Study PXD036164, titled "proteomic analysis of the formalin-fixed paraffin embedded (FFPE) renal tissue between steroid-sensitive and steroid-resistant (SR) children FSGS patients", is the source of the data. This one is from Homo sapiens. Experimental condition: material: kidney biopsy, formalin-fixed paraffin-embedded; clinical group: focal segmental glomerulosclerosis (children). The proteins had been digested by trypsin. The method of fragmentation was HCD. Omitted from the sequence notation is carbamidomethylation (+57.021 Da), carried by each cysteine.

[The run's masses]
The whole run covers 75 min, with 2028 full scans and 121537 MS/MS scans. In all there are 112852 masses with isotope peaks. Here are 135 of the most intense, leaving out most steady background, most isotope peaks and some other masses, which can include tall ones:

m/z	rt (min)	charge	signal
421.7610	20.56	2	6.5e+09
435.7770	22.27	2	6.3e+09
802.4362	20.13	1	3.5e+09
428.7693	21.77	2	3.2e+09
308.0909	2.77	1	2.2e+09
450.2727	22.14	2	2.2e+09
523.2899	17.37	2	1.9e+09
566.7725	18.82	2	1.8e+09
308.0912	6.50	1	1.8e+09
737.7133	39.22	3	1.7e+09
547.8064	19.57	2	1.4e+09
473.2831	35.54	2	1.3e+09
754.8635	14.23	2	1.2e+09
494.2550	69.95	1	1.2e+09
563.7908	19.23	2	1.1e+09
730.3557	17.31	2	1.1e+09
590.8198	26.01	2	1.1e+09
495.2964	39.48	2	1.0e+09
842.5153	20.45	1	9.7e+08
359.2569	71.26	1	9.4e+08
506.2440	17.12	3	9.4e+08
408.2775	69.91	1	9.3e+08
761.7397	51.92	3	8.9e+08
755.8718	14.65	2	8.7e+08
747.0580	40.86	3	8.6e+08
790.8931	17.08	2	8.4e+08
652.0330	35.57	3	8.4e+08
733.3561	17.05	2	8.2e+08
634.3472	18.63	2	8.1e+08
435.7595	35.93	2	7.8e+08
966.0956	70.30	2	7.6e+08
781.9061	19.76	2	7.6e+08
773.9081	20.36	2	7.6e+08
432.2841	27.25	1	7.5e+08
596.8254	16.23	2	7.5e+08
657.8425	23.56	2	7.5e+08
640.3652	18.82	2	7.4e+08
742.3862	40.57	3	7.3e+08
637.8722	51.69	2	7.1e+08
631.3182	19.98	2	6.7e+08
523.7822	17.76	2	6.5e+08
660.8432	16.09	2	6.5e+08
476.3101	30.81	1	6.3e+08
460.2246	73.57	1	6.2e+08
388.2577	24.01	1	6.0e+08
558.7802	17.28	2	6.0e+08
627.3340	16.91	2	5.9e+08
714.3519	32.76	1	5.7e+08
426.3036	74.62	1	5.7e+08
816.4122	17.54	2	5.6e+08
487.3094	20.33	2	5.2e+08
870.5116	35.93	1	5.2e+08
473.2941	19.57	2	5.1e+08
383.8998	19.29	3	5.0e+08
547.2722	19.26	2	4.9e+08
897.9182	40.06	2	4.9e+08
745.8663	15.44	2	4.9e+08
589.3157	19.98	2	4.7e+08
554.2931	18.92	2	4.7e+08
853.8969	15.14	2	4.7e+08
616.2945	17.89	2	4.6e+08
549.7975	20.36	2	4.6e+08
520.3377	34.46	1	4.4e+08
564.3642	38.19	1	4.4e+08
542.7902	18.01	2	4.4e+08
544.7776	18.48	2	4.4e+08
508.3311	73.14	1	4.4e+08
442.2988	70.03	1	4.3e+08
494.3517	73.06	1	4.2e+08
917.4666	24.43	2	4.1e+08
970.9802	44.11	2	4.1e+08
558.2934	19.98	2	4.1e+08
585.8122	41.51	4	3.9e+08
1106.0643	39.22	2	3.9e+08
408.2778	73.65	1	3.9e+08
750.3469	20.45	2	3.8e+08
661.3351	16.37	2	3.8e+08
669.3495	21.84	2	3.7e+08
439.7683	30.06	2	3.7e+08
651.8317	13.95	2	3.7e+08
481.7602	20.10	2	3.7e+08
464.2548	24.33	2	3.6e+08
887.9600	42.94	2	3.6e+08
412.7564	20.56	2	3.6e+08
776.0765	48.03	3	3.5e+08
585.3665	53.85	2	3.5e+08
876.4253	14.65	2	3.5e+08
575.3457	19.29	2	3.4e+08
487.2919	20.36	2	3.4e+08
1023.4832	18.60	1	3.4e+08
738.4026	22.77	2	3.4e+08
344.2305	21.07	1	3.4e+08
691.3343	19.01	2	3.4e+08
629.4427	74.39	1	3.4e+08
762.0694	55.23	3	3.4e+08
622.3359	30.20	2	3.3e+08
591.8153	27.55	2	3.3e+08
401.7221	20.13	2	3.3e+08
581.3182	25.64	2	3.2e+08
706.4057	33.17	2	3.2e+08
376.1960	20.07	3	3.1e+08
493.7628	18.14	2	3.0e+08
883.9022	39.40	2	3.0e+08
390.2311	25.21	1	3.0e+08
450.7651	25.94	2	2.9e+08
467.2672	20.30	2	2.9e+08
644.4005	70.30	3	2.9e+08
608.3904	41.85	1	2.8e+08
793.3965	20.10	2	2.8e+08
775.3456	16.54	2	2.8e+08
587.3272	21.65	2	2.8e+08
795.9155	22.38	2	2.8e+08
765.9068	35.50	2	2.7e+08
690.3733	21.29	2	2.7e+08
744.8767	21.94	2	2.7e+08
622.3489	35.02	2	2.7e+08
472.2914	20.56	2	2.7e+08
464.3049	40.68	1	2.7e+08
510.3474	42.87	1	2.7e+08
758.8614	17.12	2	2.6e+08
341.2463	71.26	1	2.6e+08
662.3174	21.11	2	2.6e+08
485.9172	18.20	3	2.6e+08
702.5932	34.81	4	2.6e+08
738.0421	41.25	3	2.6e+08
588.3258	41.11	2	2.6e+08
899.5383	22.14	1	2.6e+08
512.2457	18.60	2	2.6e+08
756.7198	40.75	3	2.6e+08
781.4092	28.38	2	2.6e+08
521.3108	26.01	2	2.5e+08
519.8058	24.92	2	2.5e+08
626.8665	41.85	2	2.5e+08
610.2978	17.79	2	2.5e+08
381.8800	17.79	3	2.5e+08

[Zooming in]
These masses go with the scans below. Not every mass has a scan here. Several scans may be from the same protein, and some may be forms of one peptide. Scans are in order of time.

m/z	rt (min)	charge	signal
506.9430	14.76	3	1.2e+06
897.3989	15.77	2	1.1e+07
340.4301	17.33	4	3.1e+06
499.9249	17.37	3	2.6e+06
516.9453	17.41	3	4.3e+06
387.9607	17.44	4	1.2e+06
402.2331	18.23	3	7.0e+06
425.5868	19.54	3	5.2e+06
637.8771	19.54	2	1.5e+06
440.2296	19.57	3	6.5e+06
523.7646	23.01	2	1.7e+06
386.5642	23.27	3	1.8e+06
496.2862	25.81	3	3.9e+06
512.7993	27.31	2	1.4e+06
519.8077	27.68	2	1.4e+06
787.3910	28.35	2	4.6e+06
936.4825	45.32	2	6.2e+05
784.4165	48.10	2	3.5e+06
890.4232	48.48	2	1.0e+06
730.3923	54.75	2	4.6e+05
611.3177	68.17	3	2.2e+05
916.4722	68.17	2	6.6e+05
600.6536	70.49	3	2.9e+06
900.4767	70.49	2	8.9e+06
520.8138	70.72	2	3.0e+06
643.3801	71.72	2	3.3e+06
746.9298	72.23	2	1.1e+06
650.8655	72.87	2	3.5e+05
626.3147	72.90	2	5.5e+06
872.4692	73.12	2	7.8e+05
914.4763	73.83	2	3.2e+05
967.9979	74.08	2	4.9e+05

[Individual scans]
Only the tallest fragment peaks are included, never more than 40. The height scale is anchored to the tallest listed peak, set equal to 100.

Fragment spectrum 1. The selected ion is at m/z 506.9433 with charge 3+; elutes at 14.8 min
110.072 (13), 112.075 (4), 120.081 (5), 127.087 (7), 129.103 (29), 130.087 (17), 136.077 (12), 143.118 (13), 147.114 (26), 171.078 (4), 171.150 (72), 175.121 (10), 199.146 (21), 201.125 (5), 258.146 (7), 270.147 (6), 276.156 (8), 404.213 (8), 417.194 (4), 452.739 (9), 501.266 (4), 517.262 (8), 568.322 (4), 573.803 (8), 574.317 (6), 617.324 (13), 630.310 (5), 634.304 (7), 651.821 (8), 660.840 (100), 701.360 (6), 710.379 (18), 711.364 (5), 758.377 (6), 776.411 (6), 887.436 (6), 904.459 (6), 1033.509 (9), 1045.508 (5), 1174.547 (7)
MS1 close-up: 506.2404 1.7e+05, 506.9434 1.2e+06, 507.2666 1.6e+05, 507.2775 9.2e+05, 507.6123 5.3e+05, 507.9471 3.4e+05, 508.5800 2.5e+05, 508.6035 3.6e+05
Candidate: VVSSIEQK(me)TEGAEK
Probability correct: 0.85
From: 14-3-3 protein zeta/delta (YWHAZ, P63104)
Fragment ions: {"660.840": "y12^2", "171.150": "a2", "129.103": "y1-18", "147.114": "y1", "199.146": "b2", "710.379": "y13^2", "130.087": "y1-17", "617.324": "y11^2", "452.739": "y8^2", "1033.509": "y9", "404.213": "y4", "651.821": "y12-18^2", "517.262": "y9^2", "573.803": "y10^2", "276.156": "y2", "258.146": "y2-18", "634.304": "y6", "776.411": "y7", "701.360": "y13-18^2", "904.459": "y8", "887.436": "y8-17", "201.125": "internal SI", "501.266": "precursor-17^3"}

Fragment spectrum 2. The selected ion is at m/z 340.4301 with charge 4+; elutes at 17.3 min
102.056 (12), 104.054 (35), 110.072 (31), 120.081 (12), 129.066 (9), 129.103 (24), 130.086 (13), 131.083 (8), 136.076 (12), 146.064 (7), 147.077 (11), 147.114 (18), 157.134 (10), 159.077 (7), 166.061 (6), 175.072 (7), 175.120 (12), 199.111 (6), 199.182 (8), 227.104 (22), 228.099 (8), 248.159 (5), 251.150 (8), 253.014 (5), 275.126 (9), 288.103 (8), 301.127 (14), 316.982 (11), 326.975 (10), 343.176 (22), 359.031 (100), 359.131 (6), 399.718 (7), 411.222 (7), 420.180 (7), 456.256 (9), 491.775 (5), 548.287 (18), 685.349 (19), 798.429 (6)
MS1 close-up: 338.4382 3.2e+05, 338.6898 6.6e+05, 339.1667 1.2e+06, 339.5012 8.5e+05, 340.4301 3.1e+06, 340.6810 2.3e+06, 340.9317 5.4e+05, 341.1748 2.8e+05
Candidate: MSSAALIHHYTK
Probability correct: 0.99
From: 4-hydroxy-2-oxoglutarate aldolase, mitochondrial (HOGA1, Q86XE5)
Fragment ions: {"104.054": "M immonium", "110.072": "H immonium", "129.103": "y1-18", "343.176": "y5^2", "685.349": "y5", "548.287": "y4", "147.114": "y1", "130.086": "y1-17", "136.076": "Y immonium", "456.256": "y7^2", "288.103": "b3-18", "411.222": "y3", "399.718": "y6^2", "798.429": "y6", "248.159": "y2", "491.775": "y8^2"}

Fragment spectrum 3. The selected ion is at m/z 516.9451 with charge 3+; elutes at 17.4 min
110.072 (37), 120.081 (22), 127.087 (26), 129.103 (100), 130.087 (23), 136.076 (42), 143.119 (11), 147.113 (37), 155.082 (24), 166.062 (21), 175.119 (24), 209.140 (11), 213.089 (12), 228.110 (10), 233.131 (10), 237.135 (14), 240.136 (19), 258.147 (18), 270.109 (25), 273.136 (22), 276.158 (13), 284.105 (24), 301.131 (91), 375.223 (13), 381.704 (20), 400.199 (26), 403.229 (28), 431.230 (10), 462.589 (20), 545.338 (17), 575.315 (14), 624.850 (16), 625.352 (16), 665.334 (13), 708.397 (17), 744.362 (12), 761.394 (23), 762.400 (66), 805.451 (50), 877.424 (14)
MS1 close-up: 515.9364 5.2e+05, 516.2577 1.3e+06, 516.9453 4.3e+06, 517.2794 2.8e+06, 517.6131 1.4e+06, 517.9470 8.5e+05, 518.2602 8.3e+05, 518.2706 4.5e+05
Candidate: YHVSEKPYGIVEK
Probability correct: 0.99
From: NADH dehydrogenase [ubiquinone] 1 beta subcomplex subunit 6 (NDUFB6, O95139)
Fragment ions: {"129.103": "y1-18", "301.131": "b2", "805.451": "y7", "136.076": "Y immonium", "147.113": "y1", "110.072": "H immonium", "403.229": "y7^2", "400.199": "b3", "130.087": "y1-17", "273.136": "a2", "462.589": "y12^3", "258.147": "y2-18", "545.338": "y5", "708.397": "y6", "625.352": "y11^2+i", "624.850": "y11^2", "575.315": "y10^2", "237.135": "internal HV", "276.158": "y2", "375.223": "y3", "209.140": "internal HV-28", "431.230": "internal PYGI"}

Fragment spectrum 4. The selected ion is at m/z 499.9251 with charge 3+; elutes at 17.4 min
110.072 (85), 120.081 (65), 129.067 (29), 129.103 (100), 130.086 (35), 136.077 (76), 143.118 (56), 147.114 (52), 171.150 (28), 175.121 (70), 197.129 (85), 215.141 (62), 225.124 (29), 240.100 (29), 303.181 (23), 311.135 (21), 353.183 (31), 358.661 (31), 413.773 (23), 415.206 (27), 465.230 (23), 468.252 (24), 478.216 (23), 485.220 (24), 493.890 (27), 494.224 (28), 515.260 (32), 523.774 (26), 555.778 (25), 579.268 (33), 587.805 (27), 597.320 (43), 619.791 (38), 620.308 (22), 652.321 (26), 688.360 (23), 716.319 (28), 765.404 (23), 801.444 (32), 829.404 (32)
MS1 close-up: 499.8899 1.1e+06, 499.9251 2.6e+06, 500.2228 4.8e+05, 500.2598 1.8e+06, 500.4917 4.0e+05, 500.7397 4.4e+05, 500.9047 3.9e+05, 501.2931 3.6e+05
Candidate: ELQQAVLHM(ox)EQR
Probability correct: 0.90
From: Nucleobindin-1 (NUCB1, Q02818)
Fragment ions: {"110.072": "H immonium", "175.121": "y1", "215.141": "a2", "829.404": "y6", "515.260": "y4-64", "358.661": "y5^2", "353.183": "b3-18", "225.124": "b2-18", "716.319": "y5", "415.206": "y6^2", "652.321": "y5-64", "555.778": "y9-17^2", "303.181": "y2", "765.404": "y6-64"}

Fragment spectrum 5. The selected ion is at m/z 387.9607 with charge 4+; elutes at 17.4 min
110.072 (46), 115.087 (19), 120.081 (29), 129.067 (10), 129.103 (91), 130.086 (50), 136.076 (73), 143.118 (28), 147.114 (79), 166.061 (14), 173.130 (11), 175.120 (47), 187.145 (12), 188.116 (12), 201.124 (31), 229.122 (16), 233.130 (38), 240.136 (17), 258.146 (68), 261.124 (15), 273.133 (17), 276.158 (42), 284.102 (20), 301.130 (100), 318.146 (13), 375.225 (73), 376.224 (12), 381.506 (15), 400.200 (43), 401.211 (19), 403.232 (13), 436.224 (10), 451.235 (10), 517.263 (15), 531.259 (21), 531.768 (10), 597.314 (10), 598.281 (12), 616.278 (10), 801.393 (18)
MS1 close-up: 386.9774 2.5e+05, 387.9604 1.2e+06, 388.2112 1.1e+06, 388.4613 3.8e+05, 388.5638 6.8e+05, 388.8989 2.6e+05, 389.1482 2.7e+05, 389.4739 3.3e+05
The same neutral mass as scan 3, at another charge and at about the same time. The peaks in common include scan 3's b2, b3, y1, y2, y3 and y7^2.
Candidate: YHVSEKPYGIVEK
Probability correct: 0.99
From: NADH dehydrogenase [ubiquinone] 1 beta subcomplex subunit 6 (NDUFB6, O95139)
Fragment ions: {"301.130": "b2", "129.103": "y1-18", "147.114": "y1", "136.076": "Y immonium", "375.225": "y3", "258.146": "y2-18", "130.086": "y1-17", "110.072": "H immonium", "400.200": "b3", "276.158": "y2", "233.130": "internal PY-28", "531.259": "b9^2", "273.133": "a2", "261.124": "internal PY", "403.232": "y7^2", "318.146": "internal PYG", "188.116": "y3^2", "616.278": "b5"}

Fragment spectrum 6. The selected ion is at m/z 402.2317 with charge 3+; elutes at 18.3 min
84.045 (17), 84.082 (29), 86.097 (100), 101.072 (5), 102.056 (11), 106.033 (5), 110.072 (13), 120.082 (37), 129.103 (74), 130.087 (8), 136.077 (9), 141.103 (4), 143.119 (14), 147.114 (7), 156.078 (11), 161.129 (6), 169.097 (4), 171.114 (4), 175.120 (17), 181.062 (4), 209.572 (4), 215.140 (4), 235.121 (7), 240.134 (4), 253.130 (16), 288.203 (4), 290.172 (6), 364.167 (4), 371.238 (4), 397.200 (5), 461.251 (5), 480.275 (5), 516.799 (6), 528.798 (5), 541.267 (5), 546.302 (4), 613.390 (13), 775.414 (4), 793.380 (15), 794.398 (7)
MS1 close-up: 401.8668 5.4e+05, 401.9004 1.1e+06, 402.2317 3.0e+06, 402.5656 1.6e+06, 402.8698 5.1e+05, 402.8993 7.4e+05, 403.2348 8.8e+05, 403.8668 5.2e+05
Candidate: LGIKPESVQPH
Probability correct: 0.99
From: Cysteine and glycine-rich protein 2 (CSRP2, Q16527)
Fragment ions: {"86.097": "L/I immonium", "84.082": "K-17 immonium", "84.045": "E-18 immonium", "253.130": "y2", "793.380": "y7", "143.119": "a2", "110.072": "H immonium", "102.056": "E immonium", "156.078": "y1", "235.121": "y2-18", "516.799": "b10-17^2", "397.200": "y7^2", "541.267": "internal PESVQ", "101.072": "Q immonium", "461.251": "y8^2", "546.302": "y10^2", "171.114": "b2", "364.167": "y3-17"}

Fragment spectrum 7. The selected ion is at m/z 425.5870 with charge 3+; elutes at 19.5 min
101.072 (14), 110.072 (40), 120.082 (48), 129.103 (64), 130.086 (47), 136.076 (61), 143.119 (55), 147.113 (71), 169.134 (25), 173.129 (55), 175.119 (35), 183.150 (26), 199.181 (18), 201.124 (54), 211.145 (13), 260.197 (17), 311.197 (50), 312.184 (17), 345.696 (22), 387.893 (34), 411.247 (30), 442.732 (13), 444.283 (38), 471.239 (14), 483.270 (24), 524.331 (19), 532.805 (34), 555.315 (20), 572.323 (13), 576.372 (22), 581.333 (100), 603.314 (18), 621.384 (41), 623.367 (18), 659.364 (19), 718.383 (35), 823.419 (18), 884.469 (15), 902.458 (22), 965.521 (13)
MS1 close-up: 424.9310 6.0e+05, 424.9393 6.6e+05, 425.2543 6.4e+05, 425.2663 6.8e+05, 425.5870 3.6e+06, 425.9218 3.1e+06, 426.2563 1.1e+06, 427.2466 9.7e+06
Candidate: LPVK(me)SEYPSIK
Probability correct: 0.90
From: NPC intracellular cholesterol transporter 2 (NPC2, P61916)
Fragment ions: {"581.333": "y10^2", "147.113": "y1", "129.103": "y1-18", "136.076": "Y immonium", "130.086": "y1-17", "444.283": "y4", "718.383": "y6-18", "532.805": "y9^2", "387.893": "y10^3", "183.150": "a2", "483.270": "y8^2", "555.315": "internal PVK(me)SE", "823.419": "y7", "260.197": "y2", "965.521": "y8", "572.323": "y10-18^2", "211.145": "b2"}

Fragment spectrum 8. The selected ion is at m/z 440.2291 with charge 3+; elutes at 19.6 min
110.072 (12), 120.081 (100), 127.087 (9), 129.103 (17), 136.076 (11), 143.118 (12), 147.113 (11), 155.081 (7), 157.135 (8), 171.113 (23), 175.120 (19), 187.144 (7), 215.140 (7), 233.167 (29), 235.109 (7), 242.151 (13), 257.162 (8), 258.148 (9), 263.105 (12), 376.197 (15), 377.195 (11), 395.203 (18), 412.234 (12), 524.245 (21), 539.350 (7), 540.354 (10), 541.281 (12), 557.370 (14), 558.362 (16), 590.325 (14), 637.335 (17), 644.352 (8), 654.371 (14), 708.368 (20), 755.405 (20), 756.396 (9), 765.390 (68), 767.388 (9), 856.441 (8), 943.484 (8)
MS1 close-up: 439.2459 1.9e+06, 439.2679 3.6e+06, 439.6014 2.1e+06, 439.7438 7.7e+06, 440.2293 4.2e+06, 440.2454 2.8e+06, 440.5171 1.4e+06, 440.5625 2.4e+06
Candidate: LFDSTTLEHQK
Probability correct: 0.99
From: Eukaryotic translation initiation factor 3 subunit I (EIF3I, Q13347)
Fragment ions: {"120.081": "F immonium", "233.167": "a2", "524.245": "y4-17", "755.405": "y6", "395.203": "y3-17", "637.335": "y5-17", "129.103": "y1-18", "263.105": "internal FD", "412.234": "y3", "541.281": "y4", "110.072": "H immonium", "147.113": "y1", "258.148": "y2-17", "856.441": "y7", "257.162": "y2-18", "943.484": "y8", "187.144": "internal TL-28", "215.140": "internal TL", "235.109": "internal FD-28"}

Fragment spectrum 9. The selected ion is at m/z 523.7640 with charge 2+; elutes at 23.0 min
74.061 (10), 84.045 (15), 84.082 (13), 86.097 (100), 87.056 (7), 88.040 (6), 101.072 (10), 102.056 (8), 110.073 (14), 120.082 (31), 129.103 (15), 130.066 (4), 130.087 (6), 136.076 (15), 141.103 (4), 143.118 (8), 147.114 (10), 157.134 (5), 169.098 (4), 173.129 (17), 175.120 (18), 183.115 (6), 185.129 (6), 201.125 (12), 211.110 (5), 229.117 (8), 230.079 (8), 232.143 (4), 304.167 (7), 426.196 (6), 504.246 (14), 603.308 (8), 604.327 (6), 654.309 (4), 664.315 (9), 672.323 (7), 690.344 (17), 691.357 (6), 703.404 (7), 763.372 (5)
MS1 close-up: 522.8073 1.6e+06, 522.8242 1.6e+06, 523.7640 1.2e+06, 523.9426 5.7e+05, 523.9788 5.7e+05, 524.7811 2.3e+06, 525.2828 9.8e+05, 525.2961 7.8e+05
Candidate: (fo)-SLQSVAEER
Probability correct: 0.85
From: Large ribosomal subunit protein eL15 (RPL15, P61313)
Fragment ions: {"86.097": "L/I immonium", "175.120": "y1", "690.344": "y6", "84.045": "E-18 immonium", "504.246": "y4", "201.125": "a2", "101.072": "Q immonium", "102.056": "E immonium", "603.308": "y5", "229.117": "b2", "304.167": "y2", "672.323": "y6-18", "88.040": "a1", "426.196": "b4-18", "211.110": "b2-18"}

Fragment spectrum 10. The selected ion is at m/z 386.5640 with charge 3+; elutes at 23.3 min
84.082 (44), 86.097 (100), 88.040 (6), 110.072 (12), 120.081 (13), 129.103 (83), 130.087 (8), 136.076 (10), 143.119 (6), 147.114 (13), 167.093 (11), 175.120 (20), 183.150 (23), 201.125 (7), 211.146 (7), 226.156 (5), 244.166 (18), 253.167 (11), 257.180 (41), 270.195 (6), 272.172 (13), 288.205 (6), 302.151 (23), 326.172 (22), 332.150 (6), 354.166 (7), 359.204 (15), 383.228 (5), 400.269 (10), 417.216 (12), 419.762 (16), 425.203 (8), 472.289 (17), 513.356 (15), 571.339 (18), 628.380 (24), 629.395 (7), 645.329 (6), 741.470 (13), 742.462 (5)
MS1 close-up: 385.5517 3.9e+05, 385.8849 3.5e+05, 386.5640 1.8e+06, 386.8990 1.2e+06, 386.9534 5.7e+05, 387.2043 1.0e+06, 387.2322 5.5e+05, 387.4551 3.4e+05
Candidate: (fo)-YKPLDLRPK
Probability correct: 0.90
From: Large ribosomal subunit protein uL29 (RPL35, P42766)
Fragment ions: {"86.097": "L/I immonium", "129.103": "y1-18", "84.082": "K-17 immonium", "257.180": "y4^2", "628.380": "y5", "183.150": "internal PL-28", "302.151": "b2-18", "326.172": "internal PLD", "244.166": "y2", "419.762": "y7^2", "513.356": "y4", "147.114": "y1", "741.470": "y6", "417.216": "b3", "136.076": "Y immonium", "400.269": "y3", "130.087": "y1-17", "211.146": "internal PL", "270.195": "internal LR", "88.040": "D immonium", "645.329": "b5", "226.156": "y2-18"}

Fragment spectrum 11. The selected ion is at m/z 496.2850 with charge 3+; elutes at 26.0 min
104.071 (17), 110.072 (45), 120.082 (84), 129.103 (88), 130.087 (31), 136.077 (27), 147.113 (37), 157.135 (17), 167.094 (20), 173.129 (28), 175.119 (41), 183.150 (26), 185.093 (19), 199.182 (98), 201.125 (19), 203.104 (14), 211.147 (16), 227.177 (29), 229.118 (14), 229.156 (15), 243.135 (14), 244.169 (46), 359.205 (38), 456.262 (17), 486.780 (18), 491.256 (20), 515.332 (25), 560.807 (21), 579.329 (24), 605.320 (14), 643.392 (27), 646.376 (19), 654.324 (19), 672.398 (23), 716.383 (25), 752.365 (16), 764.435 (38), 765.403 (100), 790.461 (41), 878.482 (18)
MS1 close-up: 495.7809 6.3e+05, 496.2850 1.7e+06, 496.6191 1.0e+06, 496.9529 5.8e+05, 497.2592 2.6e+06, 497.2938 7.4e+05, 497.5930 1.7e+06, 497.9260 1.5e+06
Candidate: K(fo)PLPDHVSIVEPK
Probability correct: 0.35
From: Small ribosomal subunit protein uS3 (RPS3, P23396), if the peptide is right
Fragment ions: {"129.103": "a1", "244.169": "y2", "110.072": "H immonium", "175.119": "b3-18^2", "147.113": "y1", "130.087": "y1-17", "716.383": "b6", "579.329": "b5", "672.398": "y6", "560.807": "y10^2"}

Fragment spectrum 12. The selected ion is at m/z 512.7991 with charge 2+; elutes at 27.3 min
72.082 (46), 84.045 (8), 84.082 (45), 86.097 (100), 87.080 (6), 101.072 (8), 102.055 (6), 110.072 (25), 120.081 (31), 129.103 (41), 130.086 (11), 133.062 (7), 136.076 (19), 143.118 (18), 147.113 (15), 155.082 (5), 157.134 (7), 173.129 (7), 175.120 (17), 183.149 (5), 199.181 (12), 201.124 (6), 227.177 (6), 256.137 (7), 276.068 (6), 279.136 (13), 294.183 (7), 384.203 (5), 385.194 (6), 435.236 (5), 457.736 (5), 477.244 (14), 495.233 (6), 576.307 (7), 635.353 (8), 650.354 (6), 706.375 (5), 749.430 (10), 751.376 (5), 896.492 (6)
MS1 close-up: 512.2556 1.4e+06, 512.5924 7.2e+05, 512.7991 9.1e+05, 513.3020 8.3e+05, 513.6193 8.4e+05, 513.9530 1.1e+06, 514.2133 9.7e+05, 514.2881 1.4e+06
Candidate: KFVADGIFK
Probability correct: 0.99
From: Small ribosomal subunit protein uS3 (RPS3, P23396)
Fragment ions: {"86.097": "L/I immonium", "72.082": "V immonium", "84.082": "K-17 immonium", "129.103": "y1-18", "120.081": "F immonium", "147.113": "y1", "130.086": "y1-17", "749.430": "y7", "294.183": "y2", "650.354": "y6", "896.492": "y8"}

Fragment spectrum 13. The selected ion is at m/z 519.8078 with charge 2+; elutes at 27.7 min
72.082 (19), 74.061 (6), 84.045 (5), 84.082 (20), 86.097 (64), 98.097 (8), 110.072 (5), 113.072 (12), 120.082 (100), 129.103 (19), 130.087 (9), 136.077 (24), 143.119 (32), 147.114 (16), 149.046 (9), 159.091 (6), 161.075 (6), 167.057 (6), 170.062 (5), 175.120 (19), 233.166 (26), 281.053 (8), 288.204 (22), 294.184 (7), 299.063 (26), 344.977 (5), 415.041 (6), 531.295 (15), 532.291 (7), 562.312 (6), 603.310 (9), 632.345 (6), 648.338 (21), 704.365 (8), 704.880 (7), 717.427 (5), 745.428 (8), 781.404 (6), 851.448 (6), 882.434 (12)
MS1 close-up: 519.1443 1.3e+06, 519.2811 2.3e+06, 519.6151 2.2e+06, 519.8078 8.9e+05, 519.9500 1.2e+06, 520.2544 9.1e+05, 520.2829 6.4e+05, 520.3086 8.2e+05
Candidate: K(me)FVADGIFK
Probability correct: 0.40
From: Small ribosomal subunit protein uS3 (RPS3, P23396), if the peptide is right
Fragment ions: {"120.082": "F immonium", "86.097": "L/I immonium", "84.082": "K-17 immonium", "72.082": "V immonium", "129.103": "y1-18", "147.114": "y1", "130.087": "y1-17", "745.428": "b7", "294.184": "y2", "632.345": "b6", "717.427": "a7"}

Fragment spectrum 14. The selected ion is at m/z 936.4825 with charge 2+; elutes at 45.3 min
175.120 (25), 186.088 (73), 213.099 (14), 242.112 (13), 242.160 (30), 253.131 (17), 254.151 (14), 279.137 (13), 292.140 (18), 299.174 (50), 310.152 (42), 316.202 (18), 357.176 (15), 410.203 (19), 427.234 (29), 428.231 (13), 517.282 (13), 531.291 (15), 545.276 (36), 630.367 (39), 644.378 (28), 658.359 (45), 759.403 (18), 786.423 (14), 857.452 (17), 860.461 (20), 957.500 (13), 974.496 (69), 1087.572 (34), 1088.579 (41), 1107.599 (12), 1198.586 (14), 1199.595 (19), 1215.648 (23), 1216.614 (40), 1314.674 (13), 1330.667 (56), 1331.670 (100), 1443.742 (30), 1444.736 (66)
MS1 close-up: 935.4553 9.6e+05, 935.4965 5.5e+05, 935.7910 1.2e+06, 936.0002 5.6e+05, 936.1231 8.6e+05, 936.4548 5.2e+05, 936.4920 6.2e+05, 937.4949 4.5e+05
Candidate: SVDSQFTHLAWINTPR
Probability correct: 0.60
From: Peroxiredoxin-4 (PRDX4, Q13162) (or a close relative), if the peptide is right
Fragment ions: {"175.120": "y1", "857.452": "y7", "786.423": "y6", "1107.599": "y9"}

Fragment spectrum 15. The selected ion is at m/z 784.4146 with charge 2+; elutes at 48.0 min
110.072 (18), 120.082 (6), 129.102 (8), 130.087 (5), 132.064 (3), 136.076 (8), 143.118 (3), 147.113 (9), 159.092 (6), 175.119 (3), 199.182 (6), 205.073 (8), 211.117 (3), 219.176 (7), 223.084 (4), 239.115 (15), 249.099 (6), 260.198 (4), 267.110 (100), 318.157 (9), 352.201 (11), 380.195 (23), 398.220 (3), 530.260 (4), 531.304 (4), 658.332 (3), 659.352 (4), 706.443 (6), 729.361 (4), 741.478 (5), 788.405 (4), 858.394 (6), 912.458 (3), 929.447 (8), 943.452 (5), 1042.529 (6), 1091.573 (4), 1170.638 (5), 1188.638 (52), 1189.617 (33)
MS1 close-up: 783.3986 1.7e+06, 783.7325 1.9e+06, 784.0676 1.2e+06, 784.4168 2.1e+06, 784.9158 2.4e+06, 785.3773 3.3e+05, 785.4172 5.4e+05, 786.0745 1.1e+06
Candidate: (fo)-THLPGFVEQAEALK
Probability correct: 0.85
From: Peroxiredoxin-5, mitochondrial (PRDX5, P30044)
Fragment ions: {"267.110": "b2", "1188.638": "y11", "380.195": "b3", "110.072": "H immonium", "239.115": "a2", "352.201": "a3", "147.113": "y1", "129.102": "y1-18", "120.082": "F immonium", "249.099": "b2-18", "130.087": "y1-17", "1170.638": "y11-18", "1091.573": "y10", "788.405": "y7", "530.260": "internal PGFVE", "260.198": "y2"}

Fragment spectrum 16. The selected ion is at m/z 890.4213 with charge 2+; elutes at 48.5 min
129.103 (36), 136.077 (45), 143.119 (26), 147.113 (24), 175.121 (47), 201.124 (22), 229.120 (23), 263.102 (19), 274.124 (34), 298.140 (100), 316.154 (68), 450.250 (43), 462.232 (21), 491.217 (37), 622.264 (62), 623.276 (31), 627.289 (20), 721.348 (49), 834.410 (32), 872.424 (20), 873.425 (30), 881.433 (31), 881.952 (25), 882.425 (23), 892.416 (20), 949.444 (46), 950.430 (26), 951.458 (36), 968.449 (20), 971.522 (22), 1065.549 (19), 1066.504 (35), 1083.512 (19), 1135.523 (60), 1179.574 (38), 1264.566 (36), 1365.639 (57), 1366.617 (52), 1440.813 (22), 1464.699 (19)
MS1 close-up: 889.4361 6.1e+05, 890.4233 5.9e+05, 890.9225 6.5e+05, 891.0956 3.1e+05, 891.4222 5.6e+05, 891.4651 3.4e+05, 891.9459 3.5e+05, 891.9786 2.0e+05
Candidate: DSIVTEWDLVCNSNK
Probability correct: 0.99
From: Organic anion transporter 3 (SLC22A8, Q8TCC7)
Fragment ions: {"298.140": "b3-18", "316.154": "b3", "622.264": "y5", "1135.523": "y9", "949.444": "y8", "129.103": "y1-18", "1264.566": "y10", "834.410": "y7", "147.113": "y1", "462.232": "y4"}

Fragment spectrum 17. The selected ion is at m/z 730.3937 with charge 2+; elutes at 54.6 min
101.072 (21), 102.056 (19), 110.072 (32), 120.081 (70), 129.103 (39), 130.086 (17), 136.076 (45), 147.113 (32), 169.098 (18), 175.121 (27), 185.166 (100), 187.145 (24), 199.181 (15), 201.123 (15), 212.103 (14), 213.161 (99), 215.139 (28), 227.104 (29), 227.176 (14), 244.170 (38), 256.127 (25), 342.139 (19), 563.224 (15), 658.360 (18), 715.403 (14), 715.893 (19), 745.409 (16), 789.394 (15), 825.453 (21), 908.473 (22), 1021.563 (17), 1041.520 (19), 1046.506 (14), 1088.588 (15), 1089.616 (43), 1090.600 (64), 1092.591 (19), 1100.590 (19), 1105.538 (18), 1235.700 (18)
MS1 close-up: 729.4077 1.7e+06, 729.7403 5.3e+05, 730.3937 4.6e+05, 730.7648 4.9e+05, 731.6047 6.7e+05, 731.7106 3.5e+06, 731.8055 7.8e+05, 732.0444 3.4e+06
Candidate: (fo)-AYYHLLEQVAPK
Probability correct: 0.25
From: Plastin-2 (LCP1, P13796), if the peptide is right
Fragment ions: {"136.076": "Y immonium", "129.103": "y1-18", "244.170": "y2", "110.072": "H immonium", "147.113": "y1", "101.072": "Q immonium", "102.056": "E immonium", "130.086": "y1-17", "563.224": "b4", "789.394": "b6", "1046.506": "b8"}

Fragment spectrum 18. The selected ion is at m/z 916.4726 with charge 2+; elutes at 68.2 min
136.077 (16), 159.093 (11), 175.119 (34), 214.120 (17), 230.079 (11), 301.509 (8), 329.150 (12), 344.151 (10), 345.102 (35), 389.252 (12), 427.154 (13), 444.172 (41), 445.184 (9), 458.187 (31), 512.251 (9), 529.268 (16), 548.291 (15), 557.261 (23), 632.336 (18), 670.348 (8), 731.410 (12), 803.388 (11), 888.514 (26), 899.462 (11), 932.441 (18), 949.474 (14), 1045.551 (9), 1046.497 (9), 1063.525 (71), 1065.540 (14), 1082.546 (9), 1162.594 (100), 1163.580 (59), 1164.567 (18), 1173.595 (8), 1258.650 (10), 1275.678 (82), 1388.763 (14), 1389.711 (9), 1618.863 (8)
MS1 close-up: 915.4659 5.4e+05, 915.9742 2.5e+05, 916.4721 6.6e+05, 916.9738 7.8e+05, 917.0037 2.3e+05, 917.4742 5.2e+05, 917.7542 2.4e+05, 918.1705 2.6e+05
Candidate: VNDDIIVNW(diox)VNETLR
Probability correct: 0.90
From: Plastin-2 (LCP1, P13796)
Fragment ions: {"1162.594": "y9", "1275.678": "y10", "1063.525": "y8", "444.172": "b4", "175.119": "y1", "557.261": "b5", "632.336": "y5", "214.120": "b2", "529.268": "a5", "1388.763": "y11", "949.474": "y7", "427.154": "b4-17", "389.252": "y3", "329.150": "b3", "731.410": "y6", "159.093": "W immonium", "230.079": "internal ND", "344.151": "internal DDI", "1258.650": "y10-17", "1046.497": "y8-17", "670.348": "b6"}

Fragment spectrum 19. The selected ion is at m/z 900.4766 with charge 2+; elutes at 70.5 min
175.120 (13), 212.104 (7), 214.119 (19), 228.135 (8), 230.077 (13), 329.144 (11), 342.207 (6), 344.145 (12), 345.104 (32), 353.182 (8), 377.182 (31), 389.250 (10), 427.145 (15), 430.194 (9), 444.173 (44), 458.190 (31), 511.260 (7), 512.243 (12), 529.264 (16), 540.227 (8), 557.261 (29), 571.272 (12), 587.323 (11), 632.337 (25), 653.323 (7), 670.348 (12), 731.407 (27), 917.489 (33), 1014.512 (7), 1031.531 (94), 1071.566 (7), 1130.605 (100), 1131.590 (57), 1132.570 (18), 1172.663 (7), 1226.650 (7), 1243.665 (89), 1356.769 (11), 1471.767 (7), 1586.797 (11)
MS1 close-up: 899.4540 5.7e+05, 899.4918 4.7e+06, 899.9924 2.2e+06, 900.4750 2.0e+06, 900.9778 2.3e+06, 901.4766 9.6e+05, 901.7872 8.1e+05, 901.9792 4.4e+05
Relative to scan 18, this peptide measures about 31.99 Da lighter. The peaks in common include scan 18's b3, b4, b5, b6, y1, y3, y5 and y6. Moved by the same mass: that scan's y7 to 917.489, y8 to 1031.531, y9 to 1130.605, y10 to 1243.665, y11 to 1356.769.
Candidate: VNDDIIVNWVNETLR
Probability correct: 0.99
From: Plastin-2 (LCP1, P13796)
Fragment ions: {"1130.605": "y9", "1031.531": "y8", "1243.665": "y10", "444.173": "b4", "917.489": "y7", "345.104": "internal NDD", "458.190": "internal NDDI", "557.261": "b5", "731.407": "y6", "632.337": "y5", "214.119": "b2", "529.264": "a5", "427.145": "b4-17", "230.077": "internal ND", "175.120": "y1", "344.145": "internal DDI", "670.348": "b6", "1586.797": "y13", "1356.769": "y11", "329.144": "b3", "389.250": "y3", "540.227": "b5-17", "1226.650": "y10-17", "653.323": "b6-17", "1014.512": "y8-17"}

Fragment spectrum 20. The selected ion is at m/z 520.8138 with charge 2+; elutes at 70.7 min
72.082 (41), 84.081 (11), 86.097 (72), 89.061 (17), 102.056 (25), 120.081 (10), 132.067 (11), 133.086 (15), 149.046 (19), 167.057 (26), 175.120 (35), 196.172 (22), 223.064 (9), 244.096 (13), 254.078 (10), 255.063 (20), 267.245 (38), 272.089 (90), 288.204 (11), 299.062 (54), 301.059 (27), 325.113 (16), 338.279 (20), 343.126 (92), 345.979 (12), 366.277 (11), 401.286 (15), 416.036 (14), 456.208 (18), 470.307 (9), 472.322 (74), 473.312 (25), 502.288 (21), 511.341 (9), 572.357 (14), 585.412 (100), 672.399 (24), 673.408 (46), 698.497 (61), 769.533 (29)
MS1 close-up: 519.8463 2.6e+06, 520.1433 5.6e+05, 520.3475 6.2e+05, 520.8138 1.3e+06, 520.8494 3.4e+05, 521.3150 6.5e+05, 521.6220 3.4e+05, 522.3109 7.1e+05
Candidate: (fo)-NEALIALLR
Probability correct: 0.75
From: Plastin-2 (LCP1, P13796), if the peptide is right
Fragment ions: {"585.412": "y5", "343.126": "b3", "272.089": "b2", "472.322": "y4", "86.097": "L/I immonium", "698.497": "y6", "175.120": "y1", "769.533": "y7", "102.056": "E immonium", "255.063": "b2-17", "456.208": "b4", "325.113": "b3-18", "401.286": "y3", "244.096": "a2", "288.204": "y2", "254.078": "b2-18"}

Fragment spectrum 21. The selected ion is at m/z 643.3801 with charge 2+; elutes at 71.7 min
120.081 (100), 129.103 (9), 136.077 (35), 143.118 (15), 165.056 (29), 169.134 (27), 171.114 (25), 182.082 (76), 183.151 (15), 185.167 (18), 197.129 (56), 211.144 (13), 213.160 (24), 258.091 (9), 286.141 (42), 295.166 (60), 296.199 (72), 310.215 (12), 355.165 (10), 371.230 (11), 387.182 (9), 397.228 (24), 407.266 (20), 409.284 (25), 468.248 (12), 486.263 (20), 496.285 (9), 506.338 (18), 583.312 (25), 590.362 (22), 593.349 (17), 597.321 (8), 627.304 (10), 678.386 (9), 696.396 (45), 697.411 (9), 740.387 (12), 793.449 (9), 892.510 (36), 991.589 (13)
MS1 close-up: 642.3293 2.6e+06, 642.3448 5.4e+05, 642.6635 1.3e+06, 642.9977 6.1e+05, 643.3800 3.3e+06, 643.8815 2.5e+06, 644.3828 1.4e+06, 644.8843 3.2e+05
Candidate: VADLSPIPVVLY
Probability correct: 0.99
From: 4-hydroxy-2-oxoglutarate aldolase, mitochondrial (HOGA1, Q86XE5)
Fragment ions: {"182.082": "y1", "296.199": "internal PVV", "295.166": "y2", "197.129": "internal PV", "696.396": "b7", "286.141": "b3", "892.510": "b9", "136.077": "Y immonium", "169.134": "internal PV-28", "171.114": "b2", "583.312": "b6", "409.284": "internal IPVV", "213.160": "internal VL", "590.362": "y5", "407.266": "internal PIPV", "486.263": "b5", "185.167": "internal VL-28", "506.338": "internal PIPVV", "143.118": "a2", "183.151": "internal PI-28", "211.144": "internal PI", "991.589": "b10", "468.248": "b5-18", "310.215": "internal IPV", "793.449": "b8", "678.386": "b7-18"}

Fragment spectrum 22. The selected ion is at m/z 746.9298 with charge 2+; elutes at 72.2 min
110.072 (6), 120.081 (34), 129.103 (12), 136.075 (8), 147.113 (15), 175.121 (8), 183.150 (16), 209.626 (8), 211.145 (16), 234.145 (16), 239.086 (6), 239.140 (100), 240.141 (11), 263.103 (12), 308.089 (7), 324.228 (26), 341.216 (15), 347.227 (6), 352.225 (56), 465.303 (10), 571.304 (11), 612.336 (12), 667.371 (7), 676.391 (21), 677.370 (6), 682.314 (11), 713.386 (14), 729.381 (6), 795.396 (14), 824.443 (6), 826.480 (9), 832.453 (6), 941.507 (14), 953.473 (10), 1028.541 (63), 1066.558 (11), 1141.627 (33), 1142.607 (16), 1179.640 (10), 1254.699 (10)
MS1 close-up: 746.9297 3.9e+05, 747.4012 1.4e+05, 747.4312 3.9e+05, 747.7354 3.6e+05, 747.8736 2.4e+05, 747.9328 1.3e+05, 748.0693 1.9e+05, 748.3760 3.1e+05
Candidate: (fo)-IPLLSDLTHQISK
Probability correct: 0.85
From: Peroxiredoxin-4 (PRDX4, Q13162)
Fragment ions: {"239.140": "b2", "1028.541": "y9", "352.225": "b3", "1141.627": "y10", "324.228": "a3", "676.391": "y12^2", "211.145": "a2", "234.145": "y2", "147.113": "y1", "713.386": "y6", "941.507": "y8", "612.336": "y5", "129.103": "y1-18", "571.304": "y10^2", "465.303": "b4", "1254.699": "y11", "826.480": "y7", "667.371": "b6", "347.227": "y3", "110.072": "H immonium"}

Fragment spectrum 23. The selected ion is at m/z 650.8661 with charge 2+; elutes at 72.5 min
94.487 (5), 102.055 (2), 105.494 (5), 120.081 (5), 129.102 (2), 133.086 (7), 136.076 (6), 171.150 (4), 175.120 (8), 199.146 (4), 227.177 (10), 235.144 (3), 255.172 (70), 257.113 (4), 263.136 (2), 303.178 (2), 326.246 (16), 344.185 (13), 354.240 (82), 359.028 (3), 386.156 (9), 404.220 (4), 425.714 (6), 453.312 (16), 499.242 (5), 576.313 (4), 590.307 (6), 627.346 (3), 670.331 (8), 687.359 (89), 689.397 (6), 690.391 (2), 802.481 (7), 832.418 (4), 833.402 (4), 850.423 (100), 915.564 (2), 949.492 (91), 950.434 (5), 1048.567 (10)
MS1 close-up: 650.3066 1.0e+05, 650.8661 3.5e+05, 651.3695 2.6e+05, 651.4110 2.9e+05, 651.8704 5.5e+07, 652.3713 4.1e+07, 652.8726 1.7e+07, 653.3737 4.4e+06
Candidate: (fo)-DLELLIQTATR
Probability correct: 0.40
From: Nucleobindin-1 (NUCB1, Q02818), if the peptide is right
Fragment ions: {"386.156": "b3", "175.120": "y1", "802.481": "y7", "689.397": "y6", "499.242": "b4", "576.313": "y5", "257.113": "b2", "102.055": "E immonium", "915.564": "y8"}

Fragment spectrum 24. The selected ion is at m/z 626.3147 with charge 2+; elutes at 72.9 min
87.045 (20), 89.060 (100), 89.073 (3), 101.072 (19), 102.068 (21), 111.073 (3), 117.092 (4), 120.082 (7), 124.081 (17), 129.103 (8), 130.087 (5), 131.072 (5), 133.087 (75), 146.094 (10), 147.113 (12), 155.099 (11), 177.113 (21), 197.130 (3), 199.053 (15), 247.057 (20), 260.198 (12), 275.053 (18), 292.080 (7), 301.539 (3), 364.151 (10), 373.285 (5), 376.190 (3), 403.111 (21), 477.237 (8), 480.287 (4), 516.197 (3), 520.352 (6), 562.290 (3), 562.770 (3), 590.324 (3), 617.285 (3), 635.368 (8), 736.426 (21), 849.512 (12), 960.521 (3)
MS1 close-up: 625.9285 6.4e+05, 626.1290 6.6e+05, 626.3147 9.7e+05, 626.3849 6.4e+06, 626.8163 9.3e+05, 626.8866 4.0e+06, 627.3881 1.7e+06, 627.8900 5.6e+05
Candidate: CMQ(-nh3)LTDFILK
Probability correct: 0.75
From: Large ribosomal subunit protein eL14 (RPL14, P50914), if the peptide is right
Fragment ions: {"736.426": "y6", "403.111": "b3", "260.198": "y2", "849.512": "y7", "147.113": "y1", "364.151": "internal TDF", "477.237": "internal LTDF", "129.103": "y1-18", "292.080": "b2", "120.082": "F immonium", "520.352": "y4", "130.087": "y1-17", "373.285": "y3", "516.197": "b4", "376.190": "internal DFI"}

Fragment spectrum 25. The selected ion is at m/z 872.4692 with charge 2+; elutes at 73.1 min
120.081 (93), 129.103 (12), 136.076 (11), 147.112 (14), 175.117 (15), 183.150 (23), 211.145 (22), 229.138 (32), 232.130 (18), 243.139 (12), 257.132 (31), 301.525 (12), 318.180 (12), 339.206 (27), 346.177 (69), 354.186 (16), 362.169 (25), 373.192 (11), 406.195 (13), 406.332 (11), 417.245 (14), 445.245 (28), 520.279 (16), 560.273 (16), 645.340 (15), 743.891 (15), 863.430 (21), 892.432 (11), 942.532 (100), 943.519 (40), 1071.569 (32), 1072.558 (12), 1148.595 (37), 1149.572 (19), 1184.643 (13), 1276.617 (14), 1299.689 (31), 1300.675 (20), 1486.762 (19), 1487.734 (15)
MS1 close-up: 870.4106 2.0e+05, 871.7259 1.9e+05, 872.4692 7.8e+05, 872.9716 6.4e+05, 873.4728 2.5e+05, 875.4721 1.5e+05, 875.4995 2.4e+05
Candidate: (fo)-AVFVDLEPTVIDEIR
Probability correct: 0.85
From: Tubulin alpha-4A chain (TUBA4A, P68366)
Fragment ions: {"942.532": "y8", "120.081": "F immonium", "346.177": "b3", "1071.569": "y9", "1299.689": "y11", "445.245": "b4", "362.169": "internal FVD", "560.273": "b5", "175.117": "y1", "417.245": "y3", "1184.643": "y10", "318.180": "a3"}

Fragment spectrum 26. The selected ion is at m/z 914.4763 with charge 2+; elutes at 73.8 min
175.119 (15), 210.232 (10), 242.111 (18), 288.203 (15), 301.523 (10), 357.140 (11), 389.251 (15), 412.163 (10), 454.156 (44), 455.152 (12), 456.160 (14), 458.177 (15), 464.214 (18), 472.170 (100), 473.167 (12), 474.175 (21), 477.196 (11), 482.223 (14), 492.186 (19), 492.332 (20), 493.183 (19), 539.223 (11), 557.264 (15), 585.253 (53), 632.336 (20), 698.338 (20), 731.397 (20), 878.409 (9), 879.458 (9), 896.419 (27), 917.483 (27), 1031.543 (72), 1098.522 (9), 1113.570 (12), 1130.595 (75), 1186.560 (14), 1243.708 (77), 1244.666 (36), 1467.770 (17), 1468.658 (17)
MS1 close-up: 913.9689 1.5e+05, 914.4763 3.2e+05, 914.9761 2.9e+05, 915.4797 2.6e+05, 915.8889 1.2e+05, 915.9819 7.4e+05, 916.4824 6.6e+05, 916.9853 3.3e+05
Relative to scan 19, this peptide measures about 28.00 Da heavier. Shared peaks include that scan's y1, y3, y5, y6, y7 and y9. Moved by the same mass: that scan's b2 to 242.111, b3 to 357.140, b4 to 472.170, b5 to 585.253, b6 to 698.338.
Candidate: (fo)-VNDDIIVNWVNETLR
Probability correct: 0.90
From: Plastin-2 (LCP1, P13796)
Fragment ions: {"472.170": "b4", "1130.595": "y9", "585.253": "b5", "454.156": "b4-18", "917.483": "y7", "698.338": "b6", "632.336": "y5", "731.397": "y6", "242.111": "b2", "175.119": "y1", "389.251": "y3", "288.203": "y2", "1113.570": "y9-17", "357.140": "b3"}

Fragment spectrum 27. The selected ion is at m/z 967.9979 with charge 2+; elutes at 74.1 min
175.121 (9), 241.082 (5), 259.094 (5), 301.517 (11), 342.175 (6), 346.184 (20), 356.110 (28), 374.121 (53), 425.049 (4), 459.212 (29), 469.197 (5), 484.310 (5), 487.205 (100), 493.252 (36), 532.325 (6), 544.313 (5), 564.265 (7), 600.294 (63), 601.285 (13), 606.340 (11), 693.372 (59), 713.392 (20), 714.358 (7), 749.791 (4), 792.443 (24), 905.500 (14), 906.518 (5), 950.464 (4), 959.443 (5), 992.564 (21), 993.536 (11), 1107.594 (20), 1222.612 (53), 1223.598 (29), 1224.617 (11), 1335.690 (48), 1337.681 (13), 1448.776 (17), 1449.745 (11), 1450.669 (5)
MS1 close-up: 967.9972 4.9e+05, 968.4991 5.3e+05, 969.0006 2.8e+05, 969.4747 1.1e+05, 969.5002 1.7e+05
Candidate: (fo)-ETDLLLDDSLVSIFGNR
Probability correct: 0.90
From: Peroxiredoxin-5, mitochondrial (PRDX5, P30044)
Fragment ions: {"487.205": "b4", "600.294": "b5", "693.372": "y6", "374.121": "b3", "1222.612": "y11", "1335.690": "y12", "493.252": "y4", "459.212": "a4", "356.110": "b3-18", "792.443": "y7", "992.564": "y9", "1107.594": "y10", "346.184": "y3", "1448.776": "y13", "1224.617": "b11-18", "606.340": "y5", "175.121": "y1", "469.197": "b4-18", "241.082": "b2-18", "259.094": "b2"}

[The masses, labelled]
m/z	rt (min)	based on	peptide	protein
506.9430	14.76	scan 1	VVSSIEQK(me)TEGAEK	YWHAZ
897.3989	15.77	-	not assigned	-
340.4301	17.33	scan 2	MSSAALIHHYTK	HOGA1
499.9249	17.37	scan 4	ELQQAVLHM(ox)EQR	NUCB1
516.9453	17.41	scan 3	YHVSEKPYGIVEK	NDUFB6
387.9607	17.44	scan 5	YHVSEKPYGIVEK	NDUFB6
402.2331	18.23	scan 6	LGIKPESVQPH	CSRP2
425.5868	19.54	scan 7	LPVK(me)SEYPSIK	NPC2
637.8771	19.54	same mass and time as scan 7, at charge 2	LPVK(me)SEYPSIK	NPC2
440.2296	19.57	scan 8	LFDSTTLEHQK	EIF3I
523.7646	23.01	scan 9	(fo)-SLQSVAEER	RPL15
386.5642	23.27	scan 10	(fo)-YKPLDLRPK	RPL35
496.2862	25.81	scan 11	K(fo)PLPDHVSIVEPK (only a guess)	RPS3, if the peptide is right
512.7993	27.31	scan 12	KFVADGIFK	RPS3
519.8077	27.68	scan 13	K(me)FVADGIFK (only a guess)	RPS3, if the peptide is right
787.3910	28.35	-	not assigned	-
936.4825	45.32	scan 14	SVDSQFTHLAWINTPR (uncertain)	PRDX4 (or a close relative), if the peptide is right
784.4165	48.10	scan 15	(fo)-THLPGFVEQAEALK	PRDX5
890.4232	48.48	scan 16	DSIVTEWDLVCNSNK	SLC22A8
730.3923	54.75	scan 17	(fo)-AYYHLLEQVAPK (only a guess)	LCP1, if the peptide is right
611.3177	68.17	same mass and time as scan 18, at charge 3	VNDDIIVNW(diox)VNETLR	LCP1
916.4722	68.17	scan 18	VNDDIIVNW(diox)VNETLR	LCP1
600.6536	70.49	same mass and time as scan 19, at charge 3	VNDDIIVNWVNETLR	LCP1
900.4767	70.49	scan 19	VNDDIIVNWVNETLR	LCP1
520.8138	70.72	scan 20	(fo)-NEALIALLR (uncertain)	LCP1, if the peptide is right
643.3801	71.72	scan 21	VADLSPIPVVLY	HOGA1
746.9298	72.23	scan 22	(fo)-IPLLSDLTHQISK	PRDX4
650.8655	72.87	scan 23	(fo)-DLELLIQTATR (only a guess)	NUCB1, if the peptide is right
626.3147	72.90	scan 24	CMQ(-nh3)LTDFILK (uncertain)	RPL14, if the peptide is right
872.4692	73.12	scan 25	(fo)-AVFVDLEPTVIDEIR	TUBA4A
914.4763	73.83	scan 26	(fo)-VNDDIIVNWVNETLR	LCP1
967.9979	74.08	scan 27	(fo)-ETDLLLDDSLVSIFGNR	PRDX5

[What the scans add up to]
- Scans 2 and 21: 2 peptides of 4-hydroxy-2-oxoglutarate aldolase, mitochondrial (HOGA1, Q86XE5). These scans cover residues 145-168 of its 327 residues.
- Scans 15 and 27: 2 peptides of Peroxiredoxin-5, mitochondrial (PRDX5, P30044). These scans cover residues 103-116 and 160-176 of its 214 residues.